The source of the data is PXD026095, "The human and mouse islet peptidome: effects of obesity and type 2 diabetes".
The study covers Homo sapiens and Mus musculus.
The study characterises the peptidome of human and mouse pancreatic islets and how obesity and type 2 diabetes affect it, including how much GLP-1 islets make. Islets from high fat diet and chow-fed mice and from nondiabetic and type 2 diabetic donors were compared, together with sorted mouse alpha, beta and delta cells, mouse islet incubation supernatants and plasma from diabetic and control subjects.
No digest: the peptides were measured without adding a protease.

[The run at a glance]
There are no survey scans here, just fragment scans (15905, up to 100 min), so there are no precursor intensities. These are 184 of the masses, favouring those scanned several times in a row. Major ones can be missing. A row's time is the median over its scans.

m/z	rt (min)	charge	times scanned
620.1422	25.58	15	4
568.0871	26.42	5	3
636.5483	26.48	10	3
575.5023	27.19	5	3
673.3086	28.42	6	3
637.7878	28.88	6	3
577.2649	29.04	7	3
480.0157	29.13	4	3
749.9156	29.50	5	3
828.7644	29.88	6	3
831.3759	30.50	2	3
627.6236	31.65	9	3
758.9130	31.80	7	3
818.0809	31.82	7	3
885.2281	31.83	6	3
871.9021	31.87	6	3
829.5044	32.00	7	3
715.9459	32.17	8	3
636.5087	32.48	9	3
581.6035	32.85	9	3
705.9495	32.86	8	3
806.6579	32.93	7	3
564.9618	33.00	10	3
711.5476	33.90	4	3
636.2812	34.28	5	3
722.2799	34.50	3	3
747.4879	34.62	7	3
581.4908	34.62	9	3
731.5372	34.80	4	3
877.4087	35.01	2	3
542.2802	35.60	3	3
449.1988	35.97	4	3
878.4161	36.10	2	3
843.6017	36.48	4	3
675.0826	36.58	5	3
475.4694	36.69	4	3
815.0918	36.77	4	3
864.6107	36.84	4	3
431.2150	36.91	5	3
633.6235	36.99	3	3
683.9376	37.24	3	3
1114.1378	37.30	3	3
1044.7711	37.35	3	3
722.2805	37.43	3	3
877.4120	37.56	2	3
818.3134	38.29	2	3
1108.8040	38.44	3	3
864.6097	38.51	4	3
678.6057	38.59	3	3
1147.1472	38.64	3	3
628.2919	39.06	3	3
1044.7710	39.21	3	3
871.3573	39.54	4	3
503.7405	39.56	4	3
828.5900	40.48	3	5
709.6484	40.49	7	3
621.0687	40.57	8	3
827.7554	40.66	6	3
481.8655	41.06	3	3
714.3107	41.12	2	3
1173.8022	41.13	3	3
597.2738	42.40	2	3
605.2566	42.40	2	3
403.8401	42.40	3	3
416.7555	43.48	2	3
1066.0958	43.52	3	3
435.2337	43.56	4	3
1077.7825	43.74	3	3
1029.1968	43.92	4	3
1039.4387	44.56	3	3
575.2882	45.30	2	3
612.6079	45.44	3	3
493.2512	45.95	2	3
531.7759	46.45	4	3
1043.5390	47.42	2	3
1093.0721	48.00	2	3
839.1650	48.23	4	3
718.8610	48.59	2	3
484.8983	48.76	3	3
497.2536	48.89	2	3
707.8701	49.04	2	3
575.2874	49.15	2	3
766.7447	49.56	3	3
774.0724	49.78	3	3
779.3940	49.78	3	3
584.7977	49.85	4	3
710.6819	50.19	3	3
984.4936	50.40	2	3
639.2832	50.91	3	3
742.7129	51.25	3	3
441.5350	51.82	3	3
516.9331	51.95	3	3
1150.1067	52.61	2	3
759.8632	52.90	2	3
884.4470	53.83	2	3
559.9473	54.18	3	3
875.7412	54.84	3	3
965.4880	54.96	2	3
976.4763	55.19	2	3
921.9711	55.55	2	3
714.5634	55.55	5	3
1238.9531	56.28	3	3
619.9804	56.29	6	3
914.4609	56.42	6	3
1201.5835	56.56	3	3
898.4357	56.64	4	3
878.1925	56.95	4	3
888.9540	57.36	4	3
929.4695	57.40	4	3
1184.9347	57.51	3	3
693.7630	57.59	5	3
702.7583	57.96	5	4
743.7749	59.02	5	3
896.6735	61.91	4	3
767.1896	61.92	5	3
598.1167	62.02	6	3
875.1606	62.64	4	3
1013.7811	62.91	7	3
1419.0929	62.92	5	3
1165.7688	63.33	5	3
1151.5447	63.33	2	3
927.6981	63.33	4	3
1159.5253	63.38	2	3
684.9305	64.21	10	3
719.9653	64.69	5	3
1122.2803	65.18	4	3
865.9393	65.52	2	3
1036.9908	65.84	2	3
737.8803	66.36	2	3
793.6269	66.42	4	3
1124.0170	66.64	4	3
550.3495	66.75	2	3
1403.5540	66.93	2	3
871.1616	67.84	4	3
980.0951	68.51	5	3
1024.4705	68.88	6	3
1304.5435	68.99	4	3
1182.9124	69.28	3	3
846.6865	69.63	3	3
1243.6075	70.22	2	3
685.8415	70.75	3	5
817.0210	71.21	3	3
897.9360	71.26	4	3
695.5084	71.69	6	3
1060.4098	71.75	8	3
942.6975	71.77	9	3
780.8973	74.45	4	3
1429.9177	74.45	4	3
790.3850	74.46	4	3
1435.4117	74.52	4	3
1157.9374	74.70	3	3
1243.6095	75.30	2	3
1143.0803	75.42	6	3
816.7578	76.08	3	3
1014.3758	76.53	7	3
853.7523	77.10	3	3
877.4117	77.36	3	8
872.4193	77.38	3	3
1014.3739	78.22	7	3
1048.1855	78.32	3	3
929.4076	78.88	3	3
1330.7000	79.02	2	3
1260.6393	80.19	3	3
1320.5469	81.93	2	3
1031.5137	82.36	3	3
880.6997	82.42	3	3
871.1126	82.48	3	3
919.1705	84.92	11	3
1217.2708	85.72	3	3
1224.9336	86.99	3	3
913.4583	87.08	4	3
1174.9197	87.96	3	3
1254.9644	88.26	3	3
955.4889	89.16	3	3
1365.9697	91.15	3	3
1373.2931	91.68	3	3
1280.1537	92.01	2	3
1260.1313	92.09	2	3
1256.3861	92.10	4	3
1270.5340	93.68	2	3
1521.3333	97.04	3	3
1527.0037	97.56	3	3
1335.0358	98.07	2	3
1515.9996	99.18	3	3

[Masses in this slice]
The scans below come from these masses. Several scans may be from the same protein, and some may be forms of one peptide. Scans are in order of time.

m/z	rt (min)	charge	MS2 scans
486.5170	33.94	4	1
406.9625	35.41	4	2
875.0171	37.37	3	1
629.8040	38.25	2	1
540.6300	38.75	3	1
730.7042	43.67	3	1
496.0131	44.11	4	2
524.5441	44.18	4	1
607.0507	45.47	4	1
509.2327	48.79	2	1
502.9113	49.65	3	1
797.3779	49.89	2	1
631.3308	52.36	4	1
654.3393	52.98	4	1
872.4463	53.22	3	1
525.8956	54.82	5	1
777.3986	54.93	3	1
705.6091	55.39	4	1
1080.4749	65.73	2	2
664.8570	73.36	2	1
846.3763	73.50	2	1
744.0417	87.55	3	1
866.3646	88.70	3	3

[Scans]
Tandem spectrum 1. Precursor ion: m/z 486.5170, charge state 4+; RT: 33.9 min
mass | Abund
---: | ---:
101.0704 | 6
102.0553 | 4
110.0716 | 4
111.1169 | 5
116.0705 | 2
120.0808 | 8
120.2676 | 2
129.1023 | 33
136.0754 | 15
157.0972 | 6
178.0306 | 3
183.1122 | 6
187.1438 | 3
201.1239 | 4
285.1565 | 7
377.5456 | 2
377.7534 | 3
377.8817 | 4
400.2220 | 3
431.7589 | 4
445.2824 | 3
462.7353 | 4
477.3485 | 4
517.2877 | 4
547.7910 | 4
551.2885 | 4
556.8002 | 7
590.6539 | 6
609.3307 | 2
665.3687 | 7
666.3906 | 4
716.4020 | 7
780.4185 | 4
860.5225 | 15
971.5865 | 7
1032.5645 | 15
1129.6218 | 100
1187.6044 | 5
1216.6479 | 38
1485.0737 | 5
What it could be:
  GVQVETISPGDGRTFPKR-[Amidated], probability 99%
Protein: Peptidyl-prolyl cis-trans isomerase FKBP1A (Fkbp1a, P26883, Mus musculus)
Fragment ions: 101.0704 (Imm-Q), 102.0553 (Imm-E), 120.0808 (Imm-F), 129.1023 (a2), 157.0972 (b2), 183.1122 (int. IS-18), 201.1239 (int. IS), 285.1565 (b3), 556.8002 (y10-17(2+)), 665.3687 (y12(2+)), 780.4185 (y14(2+)), 860.5225 (y7), 1032.5645 (y9), 1129.6218 (y10), 1216.6479 (y11)

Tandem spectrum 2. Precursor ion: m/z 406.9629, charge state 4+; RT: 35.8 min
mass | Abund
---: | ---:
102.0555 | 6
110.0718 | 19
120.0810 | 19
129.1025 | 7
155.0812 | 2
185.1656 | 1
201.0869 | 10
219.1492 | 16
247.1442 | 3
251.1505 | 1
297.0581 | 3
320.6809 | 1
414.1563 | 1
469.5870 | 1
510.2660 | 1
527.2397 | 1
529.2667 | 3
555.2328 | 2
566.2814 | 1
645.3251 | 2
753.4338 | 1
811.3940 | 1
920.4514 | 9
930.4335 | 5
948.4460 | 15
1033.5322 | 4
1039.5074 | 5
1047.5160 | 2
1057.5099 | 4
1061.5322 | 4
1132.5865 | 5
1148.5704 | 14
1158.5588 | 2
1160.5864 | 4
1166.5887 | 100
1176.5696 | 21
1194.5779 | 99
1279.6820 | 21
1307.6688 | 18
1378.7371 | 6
What it could be:
  FVKQHLC[Carbamidomethyl]GSHLVEA, probability 99%
Protein: Insulin-2 (Ins2, P01326, Mus musculus)
Fragment ions: 102.0555 (Imm-E), 110.0718 (Imm-H), 120.0810 (Imm-F), 201.0869 (y2-18), 219.1492 (a2), 247.1442 (b2), 251.1505 (int. HL), 320.6809 (b5(2+)), 469.5870 (b12(3+)), 529.2667 (b9(2+)), 645.3251 (b11-18(2+)), 753.4338 (b6), 1039.5074 (b9-18), 1057.5099 (b9), 1166.5887 (a10), 1176.5696 (b10-18), 1194.5779 (b10), 1307.6688 (b11)

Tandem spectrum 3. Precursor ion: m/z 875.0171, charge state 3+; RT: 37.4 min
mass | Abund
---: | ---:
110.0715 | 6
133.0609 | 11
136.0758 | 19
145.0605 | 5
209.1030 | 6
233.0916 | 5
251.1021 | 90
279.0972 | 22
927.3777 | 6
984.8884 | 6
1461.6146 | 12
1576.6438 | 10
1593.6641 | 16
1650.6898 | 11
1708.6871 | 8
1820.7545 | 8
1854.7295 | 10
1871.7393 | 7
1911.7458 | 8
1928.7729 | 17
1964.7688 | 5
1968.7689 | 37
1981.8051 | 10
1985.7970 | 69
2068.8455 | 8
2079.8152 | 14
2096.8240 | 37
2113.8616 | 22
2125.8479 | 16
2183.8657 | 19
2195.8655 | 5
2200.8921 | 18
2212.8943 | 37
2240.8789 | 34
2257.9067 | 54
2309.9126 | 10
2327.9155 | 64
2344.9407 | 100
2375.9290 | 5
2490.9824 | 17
What it could be:
  DYSGSQGGYDRYSGGNYRDNYDN, probability 99%
Protein: RNA-binding protein 3 (Rbm3, O89086, Mus musculus)
Fragment ions: 133.0609 (y1), 136.0758 (Imm-Y), 145.0605 (int. SG), 251.1021 (a2), 279.0972 (b2), 927.3777 (y15-18(2+)), 984.8884 (y17-17(2+)), 1576.6438 (y13-17), 1593.6641 (y13), 1708.6871 (y14), 1854.7295 (y15-17), 1871.7393 (y15), 1911.7458 (y16-17), 1928.7729 (y16), 1968.7689 (y17-17), 1985.7970 (y17), 2096.8240 (y18-17), 2113.8616 (y18), 2183.8657 (y19-17), 2195.8655 (b20-17), 2200.8921 (y19), 2212.8943 (b20), 2240.8789 (y20-17), 2257.9067 (y20), 2327.9155 (y21-17), 2344.9407 (y21), 2375.9290 (b21), 2490.9824 (b22)

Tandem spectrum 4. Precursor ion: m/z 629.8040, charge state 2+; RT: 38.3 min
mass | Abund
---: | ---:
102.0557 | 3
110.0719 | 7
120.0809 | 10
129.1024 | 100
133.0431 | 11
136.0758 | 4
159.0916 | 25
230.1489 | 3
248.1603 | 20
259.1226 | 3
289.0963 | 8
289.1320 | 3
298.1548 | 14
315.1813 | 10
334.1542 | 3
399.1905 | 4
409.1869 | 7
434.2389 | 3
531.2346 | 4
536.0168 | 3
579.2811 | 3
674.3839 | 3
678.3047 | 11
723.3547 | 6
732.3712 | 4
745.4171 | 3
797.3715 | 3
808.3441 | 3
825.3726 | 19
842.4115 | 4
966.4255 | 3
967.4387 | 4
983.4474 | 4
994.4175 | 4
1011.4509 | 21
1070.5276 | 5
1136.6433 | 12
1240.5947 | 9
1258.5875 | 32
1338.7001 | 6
What it could be:
  AGC[Carbamidomethyl]KNFFWKT, probability 95%
Protein: Somatostatin (Sst, P60041, Mus musculus)
Fragment ions: 102.0557 (y1-18), 120.0809 (Imm-F), 133.0431 (Imm-C(cam)), 159.0916 (Imm-W), 230.1489 (y2-18), 248.1603 (y2), 289.0963 (b3), 409.1869 (int. NFF), 434.2389 (y3), 531.2346 (b5), 678.3047 (b6), 797.3715 (a7), 808.3441 (b7-17), 825.3726 (b7), 842.4115 (y6), 994.4175 (b8-17), 1011.4509 (b8)

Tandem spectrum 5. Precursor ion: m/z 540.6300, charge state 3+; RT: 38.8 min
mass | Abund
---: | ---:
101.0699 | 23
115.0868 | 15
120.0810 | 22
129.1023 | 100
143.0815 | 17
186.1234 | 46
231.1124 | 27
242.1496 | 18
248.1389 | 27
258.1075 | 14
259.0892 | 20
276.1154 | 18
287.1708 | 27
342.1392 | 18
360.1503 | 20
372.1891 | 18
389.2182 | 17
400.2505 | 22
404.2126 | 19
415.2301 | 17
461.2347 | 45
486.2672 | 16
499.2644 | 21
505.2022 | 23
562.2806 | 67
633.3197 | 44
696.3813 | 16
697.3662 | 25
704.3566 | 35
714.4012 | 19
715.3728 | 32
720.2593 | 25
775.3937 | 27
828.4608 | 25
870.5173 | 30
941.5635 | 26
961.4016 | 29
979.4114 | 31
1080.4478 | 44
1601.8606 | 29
What it could be:
  QFLQKSLAAATGKQE, probability 99%
Protein: Somatostatin (Sst, P60041, Mus musculus)
Fragment ions: 101.0699 (a1), 115.0868 (int. AA-28), 120.0810 (Imm-F), 143.0815 (int. AA), 186.1234 (int. GK), 242.1496 (int. LQ), 248.1389 (a2), 258.1075 (y2-18), 259.0892 (y2-17), 276.1154 (y2), 287.1708 (int. TGK), 372.1891 (b3-17), 389.2182 (b3), 404.2126 (y3), 415.2301 (int. TGKQ), 461.2347 (y4), 499.2644 (b4-18), 562.2806 (y5), 633.3197 (y6), 704.3566 (y7), 715.3728 (b6-17), 775.3937 (y8), 828.4608 (b7-17)

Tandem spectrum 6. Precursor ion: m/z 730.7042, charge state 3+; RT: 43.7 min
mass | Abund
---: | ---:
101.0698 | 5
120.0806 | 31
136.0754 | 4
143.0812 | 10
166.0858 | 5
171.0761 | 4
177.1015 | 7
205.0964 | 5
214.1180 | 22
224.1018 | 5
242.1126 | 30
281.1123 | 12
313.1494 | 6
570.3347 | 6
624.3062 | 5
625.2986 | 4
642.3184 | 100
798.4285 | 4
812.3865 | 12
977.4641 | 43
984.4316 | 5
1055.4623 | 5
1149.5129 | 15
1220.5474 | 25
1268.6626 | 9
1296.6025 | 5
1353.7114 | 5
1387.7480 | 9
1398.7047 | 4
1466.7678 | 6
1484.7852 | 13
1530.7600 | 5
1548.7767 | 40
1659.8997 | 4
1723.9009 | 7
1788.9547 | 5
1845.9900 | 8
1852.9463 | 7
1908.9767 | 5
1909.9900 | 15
What it could be:
  QLERDPRIKM[Oxidation]ALQQEGFD, probability 90%
Protein: Neuroendocrine convertase 2 (Pcsk2, P21661, Mus musculus)
Fragment ions: 101.0698 (a1), 120.0806 (Imm-F), 177.1015 (int. GF-28), 205.0964 (int. GF), 281.1123 (y2), 313.1494 (b5-17(2+)), 624.3062 (b5-18), 625.2986 (b5-17), 642.3184 (b5), 798.4285 (b13(2+)), 1484.7852 (y13-64), 1530.7600 (y13-18), 1548.7767 (y13), 1723.9009 (b14), 1788.9547 (b15-64), 1845.9900 (b16-64), 1852.9463 (b15), 1909.9900 (b16)

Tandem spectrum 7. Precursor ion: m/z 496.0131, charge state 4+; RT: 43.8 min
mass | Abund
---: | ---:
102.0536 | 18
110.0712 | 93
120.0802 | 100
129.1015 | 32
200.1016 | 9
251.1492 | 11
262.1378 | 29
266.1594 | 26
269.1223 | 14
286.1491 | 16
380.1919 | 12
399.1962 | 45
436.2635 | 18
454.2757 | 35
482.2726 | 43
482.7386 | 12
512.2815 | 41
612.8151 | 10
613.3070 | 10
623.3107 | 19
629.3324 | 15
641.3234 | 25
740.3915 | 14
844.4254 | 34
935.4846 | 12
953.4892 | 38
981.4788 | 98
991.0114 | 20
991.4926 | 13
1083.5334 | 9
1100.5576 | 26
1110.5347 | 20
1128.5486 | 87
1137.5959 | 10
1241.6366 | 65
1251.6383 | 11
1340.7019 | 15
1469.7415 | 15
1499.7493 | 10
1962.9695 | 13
What it could be:
  ERPVFTNHFLVELHKD, probability 99%
Protein: Neuroendocrine convertase 2 (Pcsk2, P21661, Mus musculus)
Fragment ions: 102.0536 (a1), 110.0712 (Imm-H), 120.0802 (Imm-F), 200.1016 (y3(2+)), 251.1492 (int. LH), 262.1378 (y2), 266.1594 (int. HK), 269.1223 (b2-17), 286.1491 (b2), 380.1919 (int. ELH), 399.1962 (y3), 454.2757 (a4), 482.2726 (b4), 512.2815 (y4), 623.3107 (y5-18), 629.3324 (b5), 641.3234 (y5), 740.3915 (y6), 844.4254 (b7), 953.4892 (a8), 981.4788 (b8), 991.0114 (precursor(2+)), 1100.5576 (a9), 1110.5347 (b9-18), 1128.5486 (b9), 1137.5959 (y9), 1241.6366 (b10), 1251.6383 (y10), 1340.7019 (b11), 1469.7415 (b12), 1499.7493 (y12)

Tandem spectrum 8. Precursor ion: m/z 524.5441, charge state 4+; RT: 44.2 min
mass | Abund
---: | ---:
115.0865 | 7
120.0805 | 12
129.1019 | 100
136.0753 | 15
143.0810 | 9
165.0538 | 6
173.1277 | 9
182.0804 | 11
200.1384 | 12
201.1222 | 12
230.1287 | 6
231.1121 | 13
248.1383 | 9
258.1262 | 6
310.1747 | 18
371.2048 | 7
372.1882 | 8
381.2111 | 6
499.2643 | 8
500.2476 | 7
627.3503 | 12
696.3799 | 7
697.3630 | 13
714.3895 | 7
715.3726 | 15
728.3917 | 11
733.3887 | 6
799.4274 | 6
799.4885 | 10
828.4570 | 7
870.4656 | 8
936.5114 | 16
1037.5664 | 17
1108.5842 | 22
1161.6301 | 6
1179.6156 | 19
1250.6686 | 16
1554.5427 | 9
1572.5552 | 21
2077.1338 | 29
Compared with scan 5, this peptide measures about 475.28 Da heavier. Moved by the same mass: that scan's y4 to 936.5114 (y8 here), y5 to 1037.5664 (y9 here), y8 to 1250.6686 (y12 here).
What it could be:
  QFLQKSLAAATGKQELAKY, probability 90%
Protein: Somatostatin (Sst, P60041, Mus musculus)
Fragment ions: 115.0865 (int. AA-28), 120.0805 (Imm-F), 136.0753 (Imm-Y), 143.0810 (int. AA), 173.1277 (int. SL-28), 182.0804 (y1), 200.1384 (int. AK), 201.1222 (int. SL), 248.1383 (a2), 310.1747 (y2), 371.2048 (b3-18), 372.1882 (b3-17), 381.2111 (y3), 499.2643 (b4-18), 500.2476 (b4-17), 714.3895 (b6-18), 715.3726 (b6-17), 728.3917 (b14-17(2+)), 733.3887 (y6-18), 828.4570 (b7-17), 936.5114 (y8), 1037.5664 (y9), 1161.6301 (y11-18), 1250.6686 (y12)

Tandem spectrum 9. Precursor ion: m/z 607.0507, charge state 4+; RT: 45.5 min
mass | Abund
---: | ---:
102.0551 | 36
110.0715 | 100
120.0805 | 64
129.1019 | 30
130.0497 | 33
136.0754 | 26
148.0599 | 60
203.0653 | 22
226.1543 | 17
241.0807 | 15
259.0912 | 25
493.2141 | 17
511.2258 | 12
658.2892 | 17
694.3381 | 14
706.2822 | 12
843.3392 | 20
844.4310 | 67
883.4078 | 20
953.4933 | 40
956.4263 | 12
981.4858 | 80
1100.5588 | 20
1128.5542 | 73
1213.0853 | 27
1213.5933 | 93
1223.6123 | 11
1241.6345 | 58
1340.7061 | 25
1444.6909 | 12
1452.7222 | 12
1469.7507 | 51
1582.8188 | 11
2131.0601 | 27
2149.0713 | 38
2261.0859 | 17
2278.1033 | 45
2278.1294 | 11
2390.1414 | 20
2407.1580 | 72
Relative to scan 7, this peptide measures about 444.15 Da heavier. Recurring here: that scan's b7, b8, b9, b10, b11 and b12. Shifted by that mass: that scan's y2 to 706.2822 (y6 here), y3 to 843.3392 (y7 here), y4 to 956.4263 (y8 here).
What it could be:
  ERPVFTNHFLVELHKDGEEE, probability 95%
  REPVFTNHFLVELHKDGEEE, probability 5%
Protein: Neuroendocrine convertase 2 (Pcsk2, P21661, Mus musculus)
Fragment ions under the best match: 102.0551 (a1), 110.0715 (Imm-H), 120.0805 (Imm-F), 130.0497 (y1-18), 148.0599 (y1), 259.0912 (y2-18), 706.2822 (y6), 843.3392 (y7), 844.4310 (b7), 953.4933 (a8), 956.4263 (y8), 981.4858 (b8), 1100.5588 (a9), 1128.5542 (b9), 1213.0853 (precursor(2+)), 1223.6123 (b10-18), 1241.6345 (b10), 1340.7061 (b11), 1444.6909 (y12), 1452.7222 (b12-17), 1469.7507 (b12), 1582.8188 (b13), 2131.0601 (b18-18), 2149.0713 (b18), 2261.0859 (b19-17), 2278.1294 (b19)

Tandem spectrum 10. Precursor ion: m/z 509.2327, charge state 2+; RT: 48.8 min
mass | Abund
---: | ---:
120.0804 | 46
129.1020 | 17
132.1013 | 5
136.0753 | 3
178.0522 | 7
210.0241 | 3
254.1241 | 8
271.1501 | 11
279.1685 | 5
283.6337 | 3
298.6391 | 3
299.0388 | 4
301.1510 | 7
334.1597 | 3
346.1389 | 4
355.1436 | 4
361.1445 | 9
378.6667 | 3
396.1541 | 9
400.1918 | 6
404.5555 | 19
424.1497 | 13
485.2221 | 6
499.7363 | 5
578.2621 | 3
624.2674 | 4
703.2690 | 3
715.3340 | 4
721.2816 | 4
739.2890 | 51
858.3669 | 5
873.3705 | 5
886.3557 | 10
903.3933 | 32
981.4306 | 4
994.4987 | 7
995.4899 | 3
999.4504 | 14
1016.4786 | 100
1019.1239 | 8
What it could be:
  GPGGPGGSGDFL, probability 70%
  TVYEMDFL, probability 5%
Protein: E3 ubiquitin-protein ligase CBL-C (CBLC, Q9ULV8, Homo sapiens), if the peptide is right
Fragment ions under the best match: 120.0804 (Imm-F), 132.1013 (y1), 279.1685 (y2), 624.2674 (b9), 721.2816 (b10-18), 739.2890 (b10), 858.3669 (a11), 886.3557 (b11)

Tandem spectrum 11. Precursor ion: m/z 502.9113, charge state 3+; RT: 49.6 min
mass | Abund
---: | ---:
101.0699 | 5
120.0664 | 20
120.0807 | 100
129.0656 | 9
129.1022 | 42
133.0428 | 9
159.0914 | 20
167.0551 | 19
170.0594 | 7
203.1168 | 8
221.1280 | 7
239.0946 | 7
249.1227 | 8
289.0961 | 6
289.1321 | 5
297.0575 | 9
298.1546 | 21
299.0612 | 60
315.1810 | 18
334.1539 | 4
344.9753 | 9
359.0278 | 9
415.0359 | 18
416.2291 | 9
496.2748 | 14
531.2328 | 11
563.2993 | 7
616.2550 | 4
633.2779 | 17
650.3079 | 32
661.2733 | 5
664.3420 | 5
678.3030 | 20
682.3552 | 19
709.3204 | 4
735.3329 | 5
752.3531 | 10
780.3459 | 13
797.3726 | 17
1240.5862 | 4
Against scan 4, this peptide measures about 248.12 Da heavier. Recurring here: scan 4's b3, b5 and b6. Moved by the same mass: that scan's y2 to 496.2748 (y4 here), y3 to 682.3552 (y5 here).
What it could be:
  AGC[Carbamidomethyl]KNFFWKTFT, probability 99%
Protein: Somatostatin (Sst, P60041, Mus musculus)
Fragment ions: 101.0699 (a2), 120.0664 (y1), 120.0807 (Imm-F), 129.0656 (b2), 133.0428 (Imm-C(cam)), 159.0914 (Imm-W), 249.1227 (y2-18), 289.0961 (b3), 416.2291 (int. WKT), 496.2748 (y4), 531.2328 (b5), 563.2993 (int. FWKT), 650.3079 (a6), 661.2733 (b6-17), 664.3420 (y5-18), 678.3030 (b6), 682.3552 (y5), 1240.5862 (b10)

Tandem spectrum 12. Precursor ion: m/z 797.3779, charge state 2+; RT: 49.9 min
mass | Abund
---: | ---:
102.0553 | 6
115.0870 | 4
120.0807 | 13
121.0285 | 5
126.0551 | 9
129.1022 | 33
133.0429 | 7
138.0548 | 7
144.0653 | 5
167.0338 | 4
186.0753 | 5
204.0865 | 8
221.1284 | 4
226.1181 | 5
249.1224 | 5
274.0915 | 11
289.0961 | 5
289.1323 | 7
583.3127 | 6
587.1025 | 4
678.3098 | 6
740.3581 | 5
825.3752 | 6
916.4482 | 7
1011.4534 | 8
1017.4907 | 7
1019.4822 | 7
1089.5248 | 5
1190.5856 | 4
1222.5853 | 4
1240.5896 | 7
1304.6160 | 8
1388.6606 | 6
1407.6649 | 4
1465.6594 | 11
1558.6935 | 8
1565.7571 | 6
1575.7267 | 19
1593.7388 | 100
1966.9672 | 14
Against scan 11, the neutral mass is about 87.03 Da heavier. The peaks in common include that scan's b3, b6 and b10. Shifted by that mass: that scan's y4 to 583.3127 (y5 here).
What it could be:
  AGC[Carbamidomethyl]KNFFWKTFTS, probability 90%
Protein: Somatostatin (Sst, P60041, Mus musculus)
Fragment ions: 120.0807 (Imm-F), 133.0429 (Imm-C(cam)), 289.0961 (b3), 583.3127 (y5), 678.3098 (b6), 825.3752 (b7), 916.4482 (y7), 1011.4534 (b8), 1222.5853 (b10-18), 1240.5896 (b10)

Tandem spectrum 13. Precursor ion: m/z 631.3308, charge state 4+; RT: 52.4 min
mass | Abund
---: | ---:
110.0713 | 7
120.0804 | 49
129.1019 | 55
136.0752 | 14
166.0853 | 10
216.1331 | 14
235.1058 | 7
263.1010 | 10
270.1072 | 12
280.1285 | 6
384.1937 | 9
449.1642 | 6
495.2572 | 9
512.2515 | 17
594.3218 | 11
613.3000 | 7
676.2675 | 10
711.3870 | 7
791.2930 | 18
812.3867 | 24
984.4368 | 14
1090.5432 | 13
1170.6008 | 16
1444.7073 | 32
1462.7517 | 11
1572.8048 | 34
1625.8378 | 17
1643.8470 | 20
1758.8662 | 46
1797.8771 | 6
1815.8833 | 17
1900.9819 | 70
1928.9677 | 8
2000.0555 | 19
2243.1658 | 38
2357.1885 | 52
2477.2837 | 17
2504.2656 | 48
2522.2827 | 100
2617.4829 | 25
What it could be:
  RMGESDDSILRLAKADGIVSKNF, probability 99%
Protein: Small ribosomal subunit protein eS21 (Rps21, Q9CQR2, Mus musculus)
Fragment ions: 120.0804 (Imm-F), 166.0853 (y1), 216.1331 (int. SK), 263.1010 (y2-17), 280.1285 (y2), 495.2572 (y4), 594.3218 (y5), 676.2675 (b6), 791.2930 (b7), 1170.6008 (b22-17(2+)), 1444.7073 (b13), 1572.8048 (b14), 1625.8378 (b15-18), 1643.8470 (b15), 1758.8662 (b16), 1797.8771 (b17-18), 1815.8833 (b17), 1900.9819 (a18), 1928.9677 (b18), 2243.1658 (b21), 2357.1885 (b22), 2522.2827 (precursor)

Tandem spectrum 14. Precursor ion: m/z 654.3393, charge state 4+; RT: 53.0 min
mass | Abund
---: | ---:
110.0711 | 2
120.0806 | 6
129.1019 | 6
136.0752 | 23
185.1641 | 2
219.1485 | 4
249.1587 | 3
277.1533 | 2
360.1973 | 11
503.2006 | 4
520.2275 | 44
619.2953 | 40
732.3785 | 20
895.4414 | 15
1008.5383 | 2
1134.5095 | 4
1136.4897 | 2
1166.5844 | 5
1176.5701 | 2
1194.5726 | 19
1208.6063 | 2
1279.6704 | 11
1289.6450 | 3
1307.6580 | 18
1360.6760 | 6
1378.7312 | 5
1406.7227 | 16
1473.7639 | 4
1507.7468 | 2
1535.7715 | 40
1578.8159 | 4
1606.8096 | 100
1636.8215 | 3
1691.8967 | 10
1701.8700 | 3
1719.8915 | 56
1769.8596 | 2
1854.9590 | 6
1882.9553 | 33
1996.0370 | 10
What it could be:
  FVKQHLC[Carbamidomethyl]GSHLVEALYLVC[Carbamidomethyl]GER-[Amidated], probability 99%
Protein: Insulin-2 (Ins2, P01326, Mus musculus)
Fragment ions: 110.0711 (Imm-H), 120.0806 (Imm-F), 136.0752 (Imm-Y), 219.1485 (a2), 249.1587 (int. LY-28), 277.1533 (int. LY), 360.1973 (y3), 503.2006 (y4-17), 520.2275 (y4), 619.2953 (y5), 732.3785 (y6), 895.4414 (y7), 1166.5844 (a10), 1176.5701 (b10-18), 1194.5726 (b10), 1208.6063 (y10), 1279.6704 (a11), 1289.6450 (b11-18), 1307.6580 (b11), 1378.7312 (a12), 1406.7227 (b12), 1535.7715 (b13), 1578.8159 (a14), 1606.8096 (b14), 1691.8967 (a15), 1701.8700 (y15), 1719.8915 (b15), 1854.9590 (a16), 1882.9553 (b16), 1996.0370 (b17)

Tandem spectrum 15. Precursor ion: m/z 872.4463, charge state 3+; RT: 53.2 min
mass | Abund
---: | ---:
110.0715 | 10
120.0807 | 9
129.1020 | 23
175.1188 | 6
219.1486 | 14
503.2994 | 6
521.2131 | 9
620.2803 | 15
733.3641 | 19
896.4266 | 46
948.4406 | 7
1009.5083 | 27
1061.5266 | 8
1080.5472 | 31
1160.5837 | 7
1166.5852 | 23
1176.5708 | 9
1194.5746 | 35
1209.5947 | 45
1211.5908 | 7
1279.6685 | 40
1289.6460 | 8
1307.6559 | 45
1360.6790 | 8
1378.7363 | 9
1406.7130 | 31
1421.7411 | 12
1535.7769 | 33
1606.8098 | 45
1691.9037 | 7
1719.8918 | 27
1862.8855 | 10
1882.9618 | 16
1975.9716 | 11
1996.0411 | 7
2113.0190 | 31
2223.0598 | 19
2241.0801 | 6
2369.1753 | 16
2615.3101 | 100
Against scan 14, the neutral mass is about 0.99 Da heavier. Shared peaks include scan 14's b10, b11, b13, b14, b15, b16 and b17. Moved by the same mass: that scan's y4 to 521.2131, y5 to 620.2803, y6 to 733.3641, y7 to 896.4266, y10 to 1209.5947.
What it could be:
  FVKQHLC[Carbamidomethyl]GSHLVEALYLVC[Carbamidomethyl]GER, probability 99%
Protein: Insulin-2 (Ins2, P01326, Mus musculus)
Fragment ions: 110.0715 (Imm-H), 120.0807 (Imm-F), 175.1188 (y1), 219.1486 (a2), 503.2994 (b4), 521.2131 (y4), 620.2803 (y5), 733.3641 (y6), 896.4266 (y7), 1009.5083 (y8), 1080.5472 (y9), 1166.5852 (a10), 1176.5708 (b10-18), 1194.5746 (b10), 1209.5947 (y10), 1279.6685 (a11), 1289.6460 (b11-18), 1307.6559 (b11), 1421.7411 (y12), 1535.7769 (b13), 1606.8098 (b14), 1691.9037 (a15), 1719.8918 (b15), 1862.8855 (y16), 1882.9618 (b16), 1975.9716 (y17), 1996.0411 (b17), 2113.0190 (y18), 2223.0598 (y19-18), 2241.0801 (y19), 2369.1753 (y20), 2615.3101 (precursor)

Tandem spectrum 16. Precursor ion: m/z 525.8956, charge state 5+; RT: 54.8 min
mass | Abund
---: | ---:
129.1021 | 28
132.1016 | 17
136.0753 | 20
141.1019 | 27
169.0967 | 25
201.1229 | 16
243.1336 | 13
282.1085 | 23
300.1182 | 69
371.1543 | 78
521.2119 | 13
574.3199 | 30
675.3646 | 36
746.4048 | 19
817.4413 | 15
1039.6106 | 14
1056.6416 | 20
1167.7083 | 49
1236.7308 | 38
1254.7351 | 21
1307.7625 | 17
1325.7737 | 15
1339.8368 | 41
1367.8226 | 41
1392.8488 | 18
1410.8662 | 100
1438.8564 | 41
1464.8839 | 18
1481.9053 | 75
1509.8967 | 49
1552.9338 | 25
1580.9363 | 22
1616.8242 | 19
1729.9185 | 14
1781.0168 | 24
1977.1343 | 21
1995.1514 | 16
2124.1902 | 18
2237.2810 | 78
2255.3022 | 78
What it could be:
  APSDPRLRQFLQKSLAAATGKQEL, probability 90%
Protein: Somatostatin (Sst, P60041, Mus musculus)
Fragment ions: 132.1016 (y1), 141.1019 (a2), 169.0967 (b2), 243.1336 (y2-18), 282.1085 (int. PSD-18), 300.1182 (int. PSD), 371.1543 (b4), 574.3199 (y5), 675.3646 (y6), 746.4048 (y7), 817.4413 (y8), 2255.3022 (y20)

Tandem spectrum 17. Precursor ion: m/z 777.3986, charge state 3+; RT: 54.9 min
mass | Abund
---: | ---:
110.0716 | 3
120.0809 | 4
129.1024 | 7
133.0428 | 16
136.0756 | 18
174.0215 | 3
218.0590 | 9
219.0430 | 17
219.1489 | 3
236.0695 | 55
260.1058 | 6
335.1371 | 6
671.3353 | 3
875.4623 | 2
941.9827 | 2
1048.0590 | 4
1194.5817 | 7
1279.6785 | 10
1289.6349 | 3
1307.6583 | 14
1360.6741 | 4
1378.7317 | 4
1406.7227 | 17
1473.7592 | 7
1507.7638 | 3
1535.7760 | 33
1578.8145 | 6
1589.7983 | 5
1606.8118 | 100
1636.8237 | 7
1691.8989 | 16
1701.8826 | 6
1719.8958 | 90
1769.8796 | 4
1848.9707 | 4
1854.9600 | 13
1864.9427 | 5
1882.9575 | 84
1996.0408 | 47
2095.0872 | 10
Against scan 15, the neutral mass is about 285.14 Da lighter. Shared peaks include that scan's b10, b11, b13, b14, b15, b16 and b17. Shifted by that mass: scan 15's y4 to 236.0695 (y2 here), y5 to 335.1371 (y3 here).
What it could be:
  FVKQHLC[Carbamidomethyl]GSHLVEALYLVC[Carbamidomethyl]G, probability 99%
Protein: Insulin-2 (Ins2, P01326, Mus musculus)
Fragment ions: 110.0716 (Imm-H), 120.0809 (Imm-F), 133.0428 (Imm-C(cam)), 136.0756 (Imm-Y), 218.0590 (y2-18), 219.1489 (a2), 236.0695 (y2), 260.1058 (int. VC[Carbamidomethyl]), 335.1371 (y3), 941.9827 (b16(2+)), 1048.0590 (b18(2+)), 1194.5817 (b10), 1307.6583 (b11), 1378.7317 (a12), 1406.7227 (b12), 1535.7760 (b13), 1578.8145 (a14), 1589.7983 (b14-17), 1606.8118 (b14), 1691.8989 (a15), 1701.8826 (b15-18), 1719.8958 (b15), 1854.9600 (a16), 1864.9427 (b16-18), 1882.9575 (b16), 1996.0408 (b17)

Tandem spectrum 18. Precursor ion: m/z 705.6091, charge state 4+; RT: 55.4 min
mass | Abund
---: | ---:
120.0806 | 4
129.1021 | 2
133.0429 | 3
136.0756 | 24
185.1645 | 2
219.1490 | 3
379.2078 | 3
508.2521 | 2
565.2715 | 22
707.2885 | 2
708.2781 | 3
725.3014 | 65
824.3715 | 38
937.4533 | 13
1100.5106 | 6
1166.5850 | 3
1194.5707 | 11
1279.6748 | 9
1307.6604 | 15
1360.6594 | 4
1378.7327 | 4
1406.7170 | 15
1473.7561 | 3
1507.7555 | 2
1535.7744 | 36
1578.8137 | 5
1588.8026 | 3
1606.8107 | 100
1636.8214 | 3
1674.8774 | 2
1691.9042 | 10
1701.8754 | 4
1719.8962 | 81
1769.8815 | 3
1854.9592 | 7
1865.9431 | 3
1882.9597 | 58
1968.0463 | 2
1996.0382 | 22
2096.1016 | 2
Relative to scan 15, this peptide measures about 204.09 Da heavier. The peaks in common include that scan's b10, b11, b13, b14, b15, b16 and b17. Moved by the same mass: that scan's y1 to 379.2078 (y3 here), y4 to 725.3014 (y6 here), y5 to 824.3715 (y7 here), y6 to 937.4533 (y8 here), y7 to 1100.5106 (y9 here).
What it could be:
  FVKQHLC[Carbamidomethyl]GSHLVEALYLVC[Carbamidomethyl]GERGF, probability 99%
Protein: Insulin-2 (Ins2, P01326, Mus musculus)
Fragment ions: 120.0806 (Imm-F), 133.0429 (Imm-C(cam)), 136.0756 (Imm-Y), 219.1490 (a2), 379.2078 (y3), 508.2521 (y4), 565.2715 (y5), 707.2885 (y6-18), 708.2781 (y6-17), 725.3014 (y6), 824.3715 (y7), 937.4533 (y8), 1100.5106 (y9), 1166.5850 (a10), 1194.5707 (b10), 1279.6748 (a11), 1307.6604 (b11), 1535.7744 (b13), 1578.8137 (a14), 1588.8026 (b14-18), 1606.8107 (b14), 1691.9042 (a15), 1701.8754 (b15-18), 1719.8962 (b15), 1854.9592 (a16), 1865.9431 (b16-17), 1882.9597 (b16), 1968.0463 (a17), 1996.0382 (b17)

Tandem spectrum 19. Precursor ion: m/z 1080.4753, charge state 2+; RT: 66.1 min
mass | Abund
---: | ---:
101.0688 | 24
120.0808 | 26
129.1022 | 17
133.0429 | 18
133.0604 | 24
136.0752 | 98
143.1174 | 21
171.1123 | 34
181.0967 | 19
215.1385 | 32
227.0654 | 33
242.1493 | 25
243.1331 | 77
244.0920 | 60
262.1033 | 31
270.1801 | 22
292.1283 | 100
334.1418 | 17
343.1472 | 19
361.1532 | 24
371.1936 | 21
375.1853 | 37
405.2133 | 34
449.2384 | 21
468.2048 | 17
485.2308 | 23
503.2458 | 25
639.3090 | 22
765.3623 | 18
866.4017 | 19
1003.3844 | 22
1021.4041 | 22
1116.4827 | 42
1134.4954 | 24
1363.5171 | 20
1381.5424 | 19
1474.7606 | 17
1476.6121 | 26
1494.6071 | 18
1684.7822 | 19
What it could be:
  GIVDQC[Carbamidomethyl]C[Carbamidomethyl]TSIC[Carbamidomethyl]SLYQLEN, probability 99%
Protein: Insulin-2 (Ins2, P01326, Mus musculus) (or a close relative)
Fragment ions: 133.0429 (Imm-C(cam)), 133.0604 (y1), 136.0752 (Imm-Y), 143.1174 (a2), 171.1123 (b2), 215.1385 (int. LE-28), 242.1493 (int. QL), 243.1331 (int. LE), 244.0920 (y2-18), 262.1033 (y2), 270.1801 (b3), 292.1283 (int. YQ), 361.1532 (int. SIC[Carbamidomethyl]), 371.1936 (int. QLE), 375.1853 (y3), 405.2133 (int. LYQ), 485.2308 (y4-18), 503.2458 (y4), 1003.3844 (b9-18), 1021.4041 (b9), 1116.4827 (b10-18), 1134.4954 (b10), 1363.5171 (b12-18), 1381.5424 (b12), 1476.6121 (b13-18)

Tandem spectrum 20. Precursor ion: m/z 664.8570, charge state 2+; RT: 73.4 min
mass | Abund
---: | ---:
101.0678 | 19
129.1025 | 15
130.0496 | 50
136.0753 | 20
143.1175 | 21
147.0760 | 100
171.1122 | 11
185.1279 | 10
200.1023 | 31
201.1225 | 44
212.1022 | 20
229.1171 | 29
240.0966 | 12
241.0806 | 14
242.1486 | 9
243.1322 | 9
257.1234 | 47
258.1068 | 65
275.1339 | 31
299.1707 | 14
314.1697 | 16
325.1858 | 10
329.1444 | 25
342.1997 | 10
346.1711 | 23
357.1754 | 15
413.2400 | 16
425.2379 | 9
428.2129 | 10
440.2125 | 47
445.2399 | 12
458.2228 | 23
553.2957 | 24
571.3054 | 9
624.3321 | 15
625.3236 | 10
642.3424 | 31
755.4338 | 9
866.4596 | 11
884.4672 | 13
What it could be:
  DLQTLALEVAQQ, probability 99%
Protein: Insulin-2 (Ins2, P01326, Mus musculus)
Fragment ions: 130.0496 (y1-17), 143.1175 (int. VA-28), 147.0760 (y1), 171.1122 (int. VA), 185.1279 (int. LA), 200.1023 (int. AQ), 201.1225 (a2), 229.1171 (b2), 242.1486 (int. LQ), 243.1322 (int. LE), 257.1234 (y2-18), 258.1068 (y2-17), 275.1339 (y2), 299.1707 (int. VAQ), 314.1697 (int. ALE), 329.1444 (y3-17), 342.1997 (int. LEV), 346.1711 (y3), 357.1754 (b3), 413.2400 (int. ALEV), 428.2129 (y4-17), 440.2125 (b4-18), 445.2399 (y4), 458.2228 (b4), 553.2957 (b5-18), 571.3054 (b5), 624.3321 (b6-18), 642.3424 (b6), 755.4338 (b7), 866.4596 (b8-18), 884.4672 (b8)

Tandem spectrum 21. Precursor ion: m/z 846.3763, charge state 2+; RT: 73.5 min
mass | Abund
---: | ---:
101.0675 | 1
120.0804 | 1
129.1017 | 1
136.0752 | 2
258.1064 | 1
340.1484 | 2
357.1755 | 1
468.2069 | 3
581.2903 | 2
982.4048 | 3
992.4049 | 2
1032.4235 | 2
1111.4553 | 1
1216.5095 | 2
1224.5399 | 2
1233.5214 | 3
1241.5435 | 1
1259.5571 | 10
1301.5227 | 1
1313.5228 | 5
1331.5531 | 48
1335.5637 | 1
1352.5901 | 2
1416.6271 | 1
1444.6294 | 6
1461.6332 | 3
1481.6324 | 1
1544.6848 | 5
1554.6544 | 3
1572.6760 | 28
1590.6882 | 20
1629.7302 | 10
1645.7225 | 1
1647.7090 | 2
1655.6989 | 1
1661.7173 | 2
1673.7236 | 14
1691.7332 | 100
What it could be:
  TIEDFESMNTYLQT, probability 70%
Protein: Arylamine N-acetyltransferase 2 (Nat2, P50295, Mus musculus) (or a close relative), if the peptide is right
Fragment ions: 120.0804 (Imm-F), 136.0752 (Imm-Y), 1216.5095 (y10-17), 1233.5214 (y10), 1313.5228 (b11-18), 1331.5531 (b11), 1416.6271 (a12), 1444.6294 (b12), 1544.6848 (a13), 1554.6544 (b13-18), 1572.6760 (b13), 1590.6882 (y13), 1691.7332 (precursor)

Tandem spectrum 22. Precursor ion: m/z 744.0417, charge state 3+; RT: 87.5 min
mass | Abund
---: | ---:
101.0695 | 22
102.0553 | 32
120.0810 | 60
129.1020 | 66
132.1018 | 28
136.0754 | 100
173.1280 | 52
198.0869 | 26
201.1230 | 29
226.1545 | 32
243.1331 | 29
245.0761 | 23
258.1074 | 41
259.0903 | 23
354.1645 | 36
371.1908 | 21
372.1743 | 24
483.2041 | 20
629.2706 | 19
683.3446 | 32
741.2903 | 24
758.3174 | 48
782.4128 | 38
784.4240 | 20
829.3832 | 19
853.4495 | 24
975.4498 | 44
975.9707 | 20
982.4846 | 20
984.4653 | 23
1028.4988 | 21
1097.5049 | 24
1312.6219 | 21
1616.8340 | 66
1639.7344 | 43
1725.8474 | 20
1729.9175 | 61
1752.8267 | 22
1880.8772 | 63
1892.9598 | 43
What it could be:
  QELEEELDEAVERSLQSIL, probability 90%
Protein: Neuroendocrine convertase 2 (Pcsk2, P21661, Mus musculus)
Fragment ions: 101.0695 (a1), 102.0553 (Imm-E), 132.1018 (y1), 258.1074 (b2), 354.1645 (b3-17), 371.1908 (b3), 372.1743 (int. ELE), 483.2041 (b4-17), 629.2706 (b5), 741.2903 (b6-17), 758.3174 (b6), 829.3832 (b14(2+)), 984.4653 (b17-18(2+)), 1639.7344 (b14-18), 1752.8267 (b15-18), 1880.8772 (b16-18)

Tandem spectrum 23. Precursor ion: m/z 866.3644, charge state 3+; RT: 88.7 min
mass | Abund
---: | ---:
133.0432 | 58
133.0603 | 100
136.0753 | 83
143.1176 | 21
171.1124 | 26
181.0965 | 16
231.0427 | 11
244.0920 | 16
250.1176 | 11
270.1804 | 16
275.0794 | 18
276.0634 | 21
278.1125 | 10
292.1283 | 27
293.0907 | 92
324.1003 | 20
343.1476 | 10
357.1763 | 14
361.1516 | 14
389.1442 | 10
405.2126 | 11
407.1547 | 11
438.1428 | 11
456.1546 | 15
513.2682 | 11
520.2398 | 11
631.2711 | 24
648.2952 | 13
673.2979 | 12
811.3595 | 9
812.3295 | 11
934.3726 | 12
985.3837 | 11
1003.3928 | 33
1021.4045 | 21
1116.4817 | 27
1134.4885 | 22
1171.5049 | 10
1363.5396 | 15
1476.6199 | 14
Compared with scan 19, the neutral mass is about 437.14 Da heavier. Recurring here: that scan's b2, b3, b9, b10 and y1. Shifted by that mass: that scan's y3 to 812.3295 (y6 here).
What it could be:
  GIVDQC[Carbamidomethyl]C[Carbamidomethyl]TSIC[Carbamidomethyl]SLYQLENYC[Carbamidomethyl]N, probability 99%
Protein: Insulin-2 (Ins2, P01326, Mus musculus) (or a close relative)
Fragment ions: 133.0432 (Imm-C(cam)), 133.0603 (y1), 136.0753 (Imm-Y), 143.1176 (a2), 171.1124 (b2), 244.0920 (int. DQ), 250.1176 (int. NY-28), 270.1804 (b3), 275.0794 (y2-18), 276.0634 (y2-17), 278.1125 (int. NY), 292.1283 (int. YQ), 293.0907 (y2), 324.1003 (int. YC[Carbamidomethyl]), 357.1763 (int. LEN), 361.1516 (int. SIC[Carbamidomethyl]), 389.1442 (int. ENY-18), 405.2126 (int. LYQ), 407.1547 (int. ENY), 438.1428 (y3-18), 456.1546 (y3), 513.2682 (b5), 520.2398 (int. LENY), 673.2979 (b6), 812.3295 (y6), 934.3726 (b8), 1003.3928 (b9-18), 1021.4045 (b9), 1116.4817 (b10-18), 1134.4885 (b10), 1363.5396 (b12-18), 1476.6199 (b13-18)

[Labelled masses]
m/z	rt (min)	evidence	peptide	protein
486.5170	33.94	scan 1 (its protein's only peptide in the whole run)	GVQVETISPGDGRTFPKR-[Amidated]	Fkbp1a (rests on one peptide)
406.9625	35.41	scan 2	FVKQHLC[Carbamidomethyl]GSHLVEA	Ins2
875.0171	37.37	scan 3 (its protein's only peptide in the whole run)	DYSGSQGGYDRYSGGNYRDNYDN	Rbm3 (rests on one peptide)
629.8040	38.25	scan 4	AGC[Carbamidomethyl]KNFFWKT	Sst
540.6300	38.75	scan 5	QFLQKSLAAATGKQE	Sst
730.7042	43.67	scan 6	QLERDPRIKM[Oxidation]ALQQEGFD	Pcsk2
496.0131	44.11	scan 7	ERPVFTNHFLVELHKD	Pcsk2
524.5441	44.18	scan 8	QFLQKSLAAATGKQELAKY	Sst
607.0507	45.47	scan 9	ERPVFTNHFLVELHKDGEEE	Pcsk2
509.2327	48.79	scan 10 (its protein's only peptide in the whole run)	GPGGPGGSGDFL (uncertain)	CBLC, if the peptide is right (rests on one peptide)
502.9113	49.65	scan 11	AGC[Carbamidomethyl]KNFFWKTFT	Sst
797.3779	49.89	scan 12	AGC[Carbamidomethyl]KNFFWKTFTS	Sst
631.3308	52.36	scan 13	RMGESDDSILRLAKADGIVSKNF	Rps21
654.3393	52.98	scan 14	FVKQHLC[Carbamidomethyl]GSHLVEALYLVC[Carbamidomethyl]GER-[Amidated]	Ins2
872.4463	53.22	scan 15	FVKQHLC[Carbamidomethyl]GSHLVEALYLVC[Carbamidomethyl]GER	Ins2
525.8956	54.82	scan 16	APSDPRLRQFLQKSLAAATGKQEL	Sst
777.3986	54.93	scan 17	FVKQHLC[Carbamidomethyl]GSHLVEALYLVC[Carbamidomethyl]G	Ins2
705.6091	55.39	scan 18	FVKQHLC[Carbamidomethyl]GSHLVEALYLVC[Carbamidomethyl]GERGF	Ins2
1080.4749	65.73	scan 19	GIVDQC[Carbamidomethyl]C[Carbamidomethyl]TSIC[Carbamidomethyl]SLYQLEN	Ins2 (or a close relative)
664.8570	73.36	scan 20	DLQTLALEVAQQ	Ins2
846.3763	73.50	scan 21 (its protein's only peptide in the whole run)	TIEDFESMNTYLQT (uncertain)	Nat2 (or a close relative), if the peptide is right (rests on one peptide)
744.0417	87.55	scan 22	QELEEELDEAVERSLQSIL	Pcsk2
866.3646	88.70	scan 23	GIVDQC[Carbamidomethyl]C[Carbamidomethyl]TSIC[Carbamidomethyl]SLYQLENYC[Carbamidomethyl]N	Ins2 (or a close relative)

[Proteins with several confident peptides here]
- Scans 2, 14, 15, 17, 18, 19, 20 and 23: 7 peptides of Insulin-2 (Ins2, P01326, Mus musculus). These scans cover residues 25-48, 76-87 and 90-110 of its 110 residues. 2 of the peptides could also come from a close relative.
- Scans 4, 5, 8, 11, 12 and 16: 6 peptides of Somatostatin (Sst, P60041, Mus musculus). These scans cover residues 25-51 and 103-115 of its 116 residues.
- Scans 6, 7, 9 and 22: 4 peptides of Neuroendocrine convertase 2 (Pcsk2, P21661, Mus musculus). These scans cover residues 25-44, 87-104 and 616-634 of its 637 residues.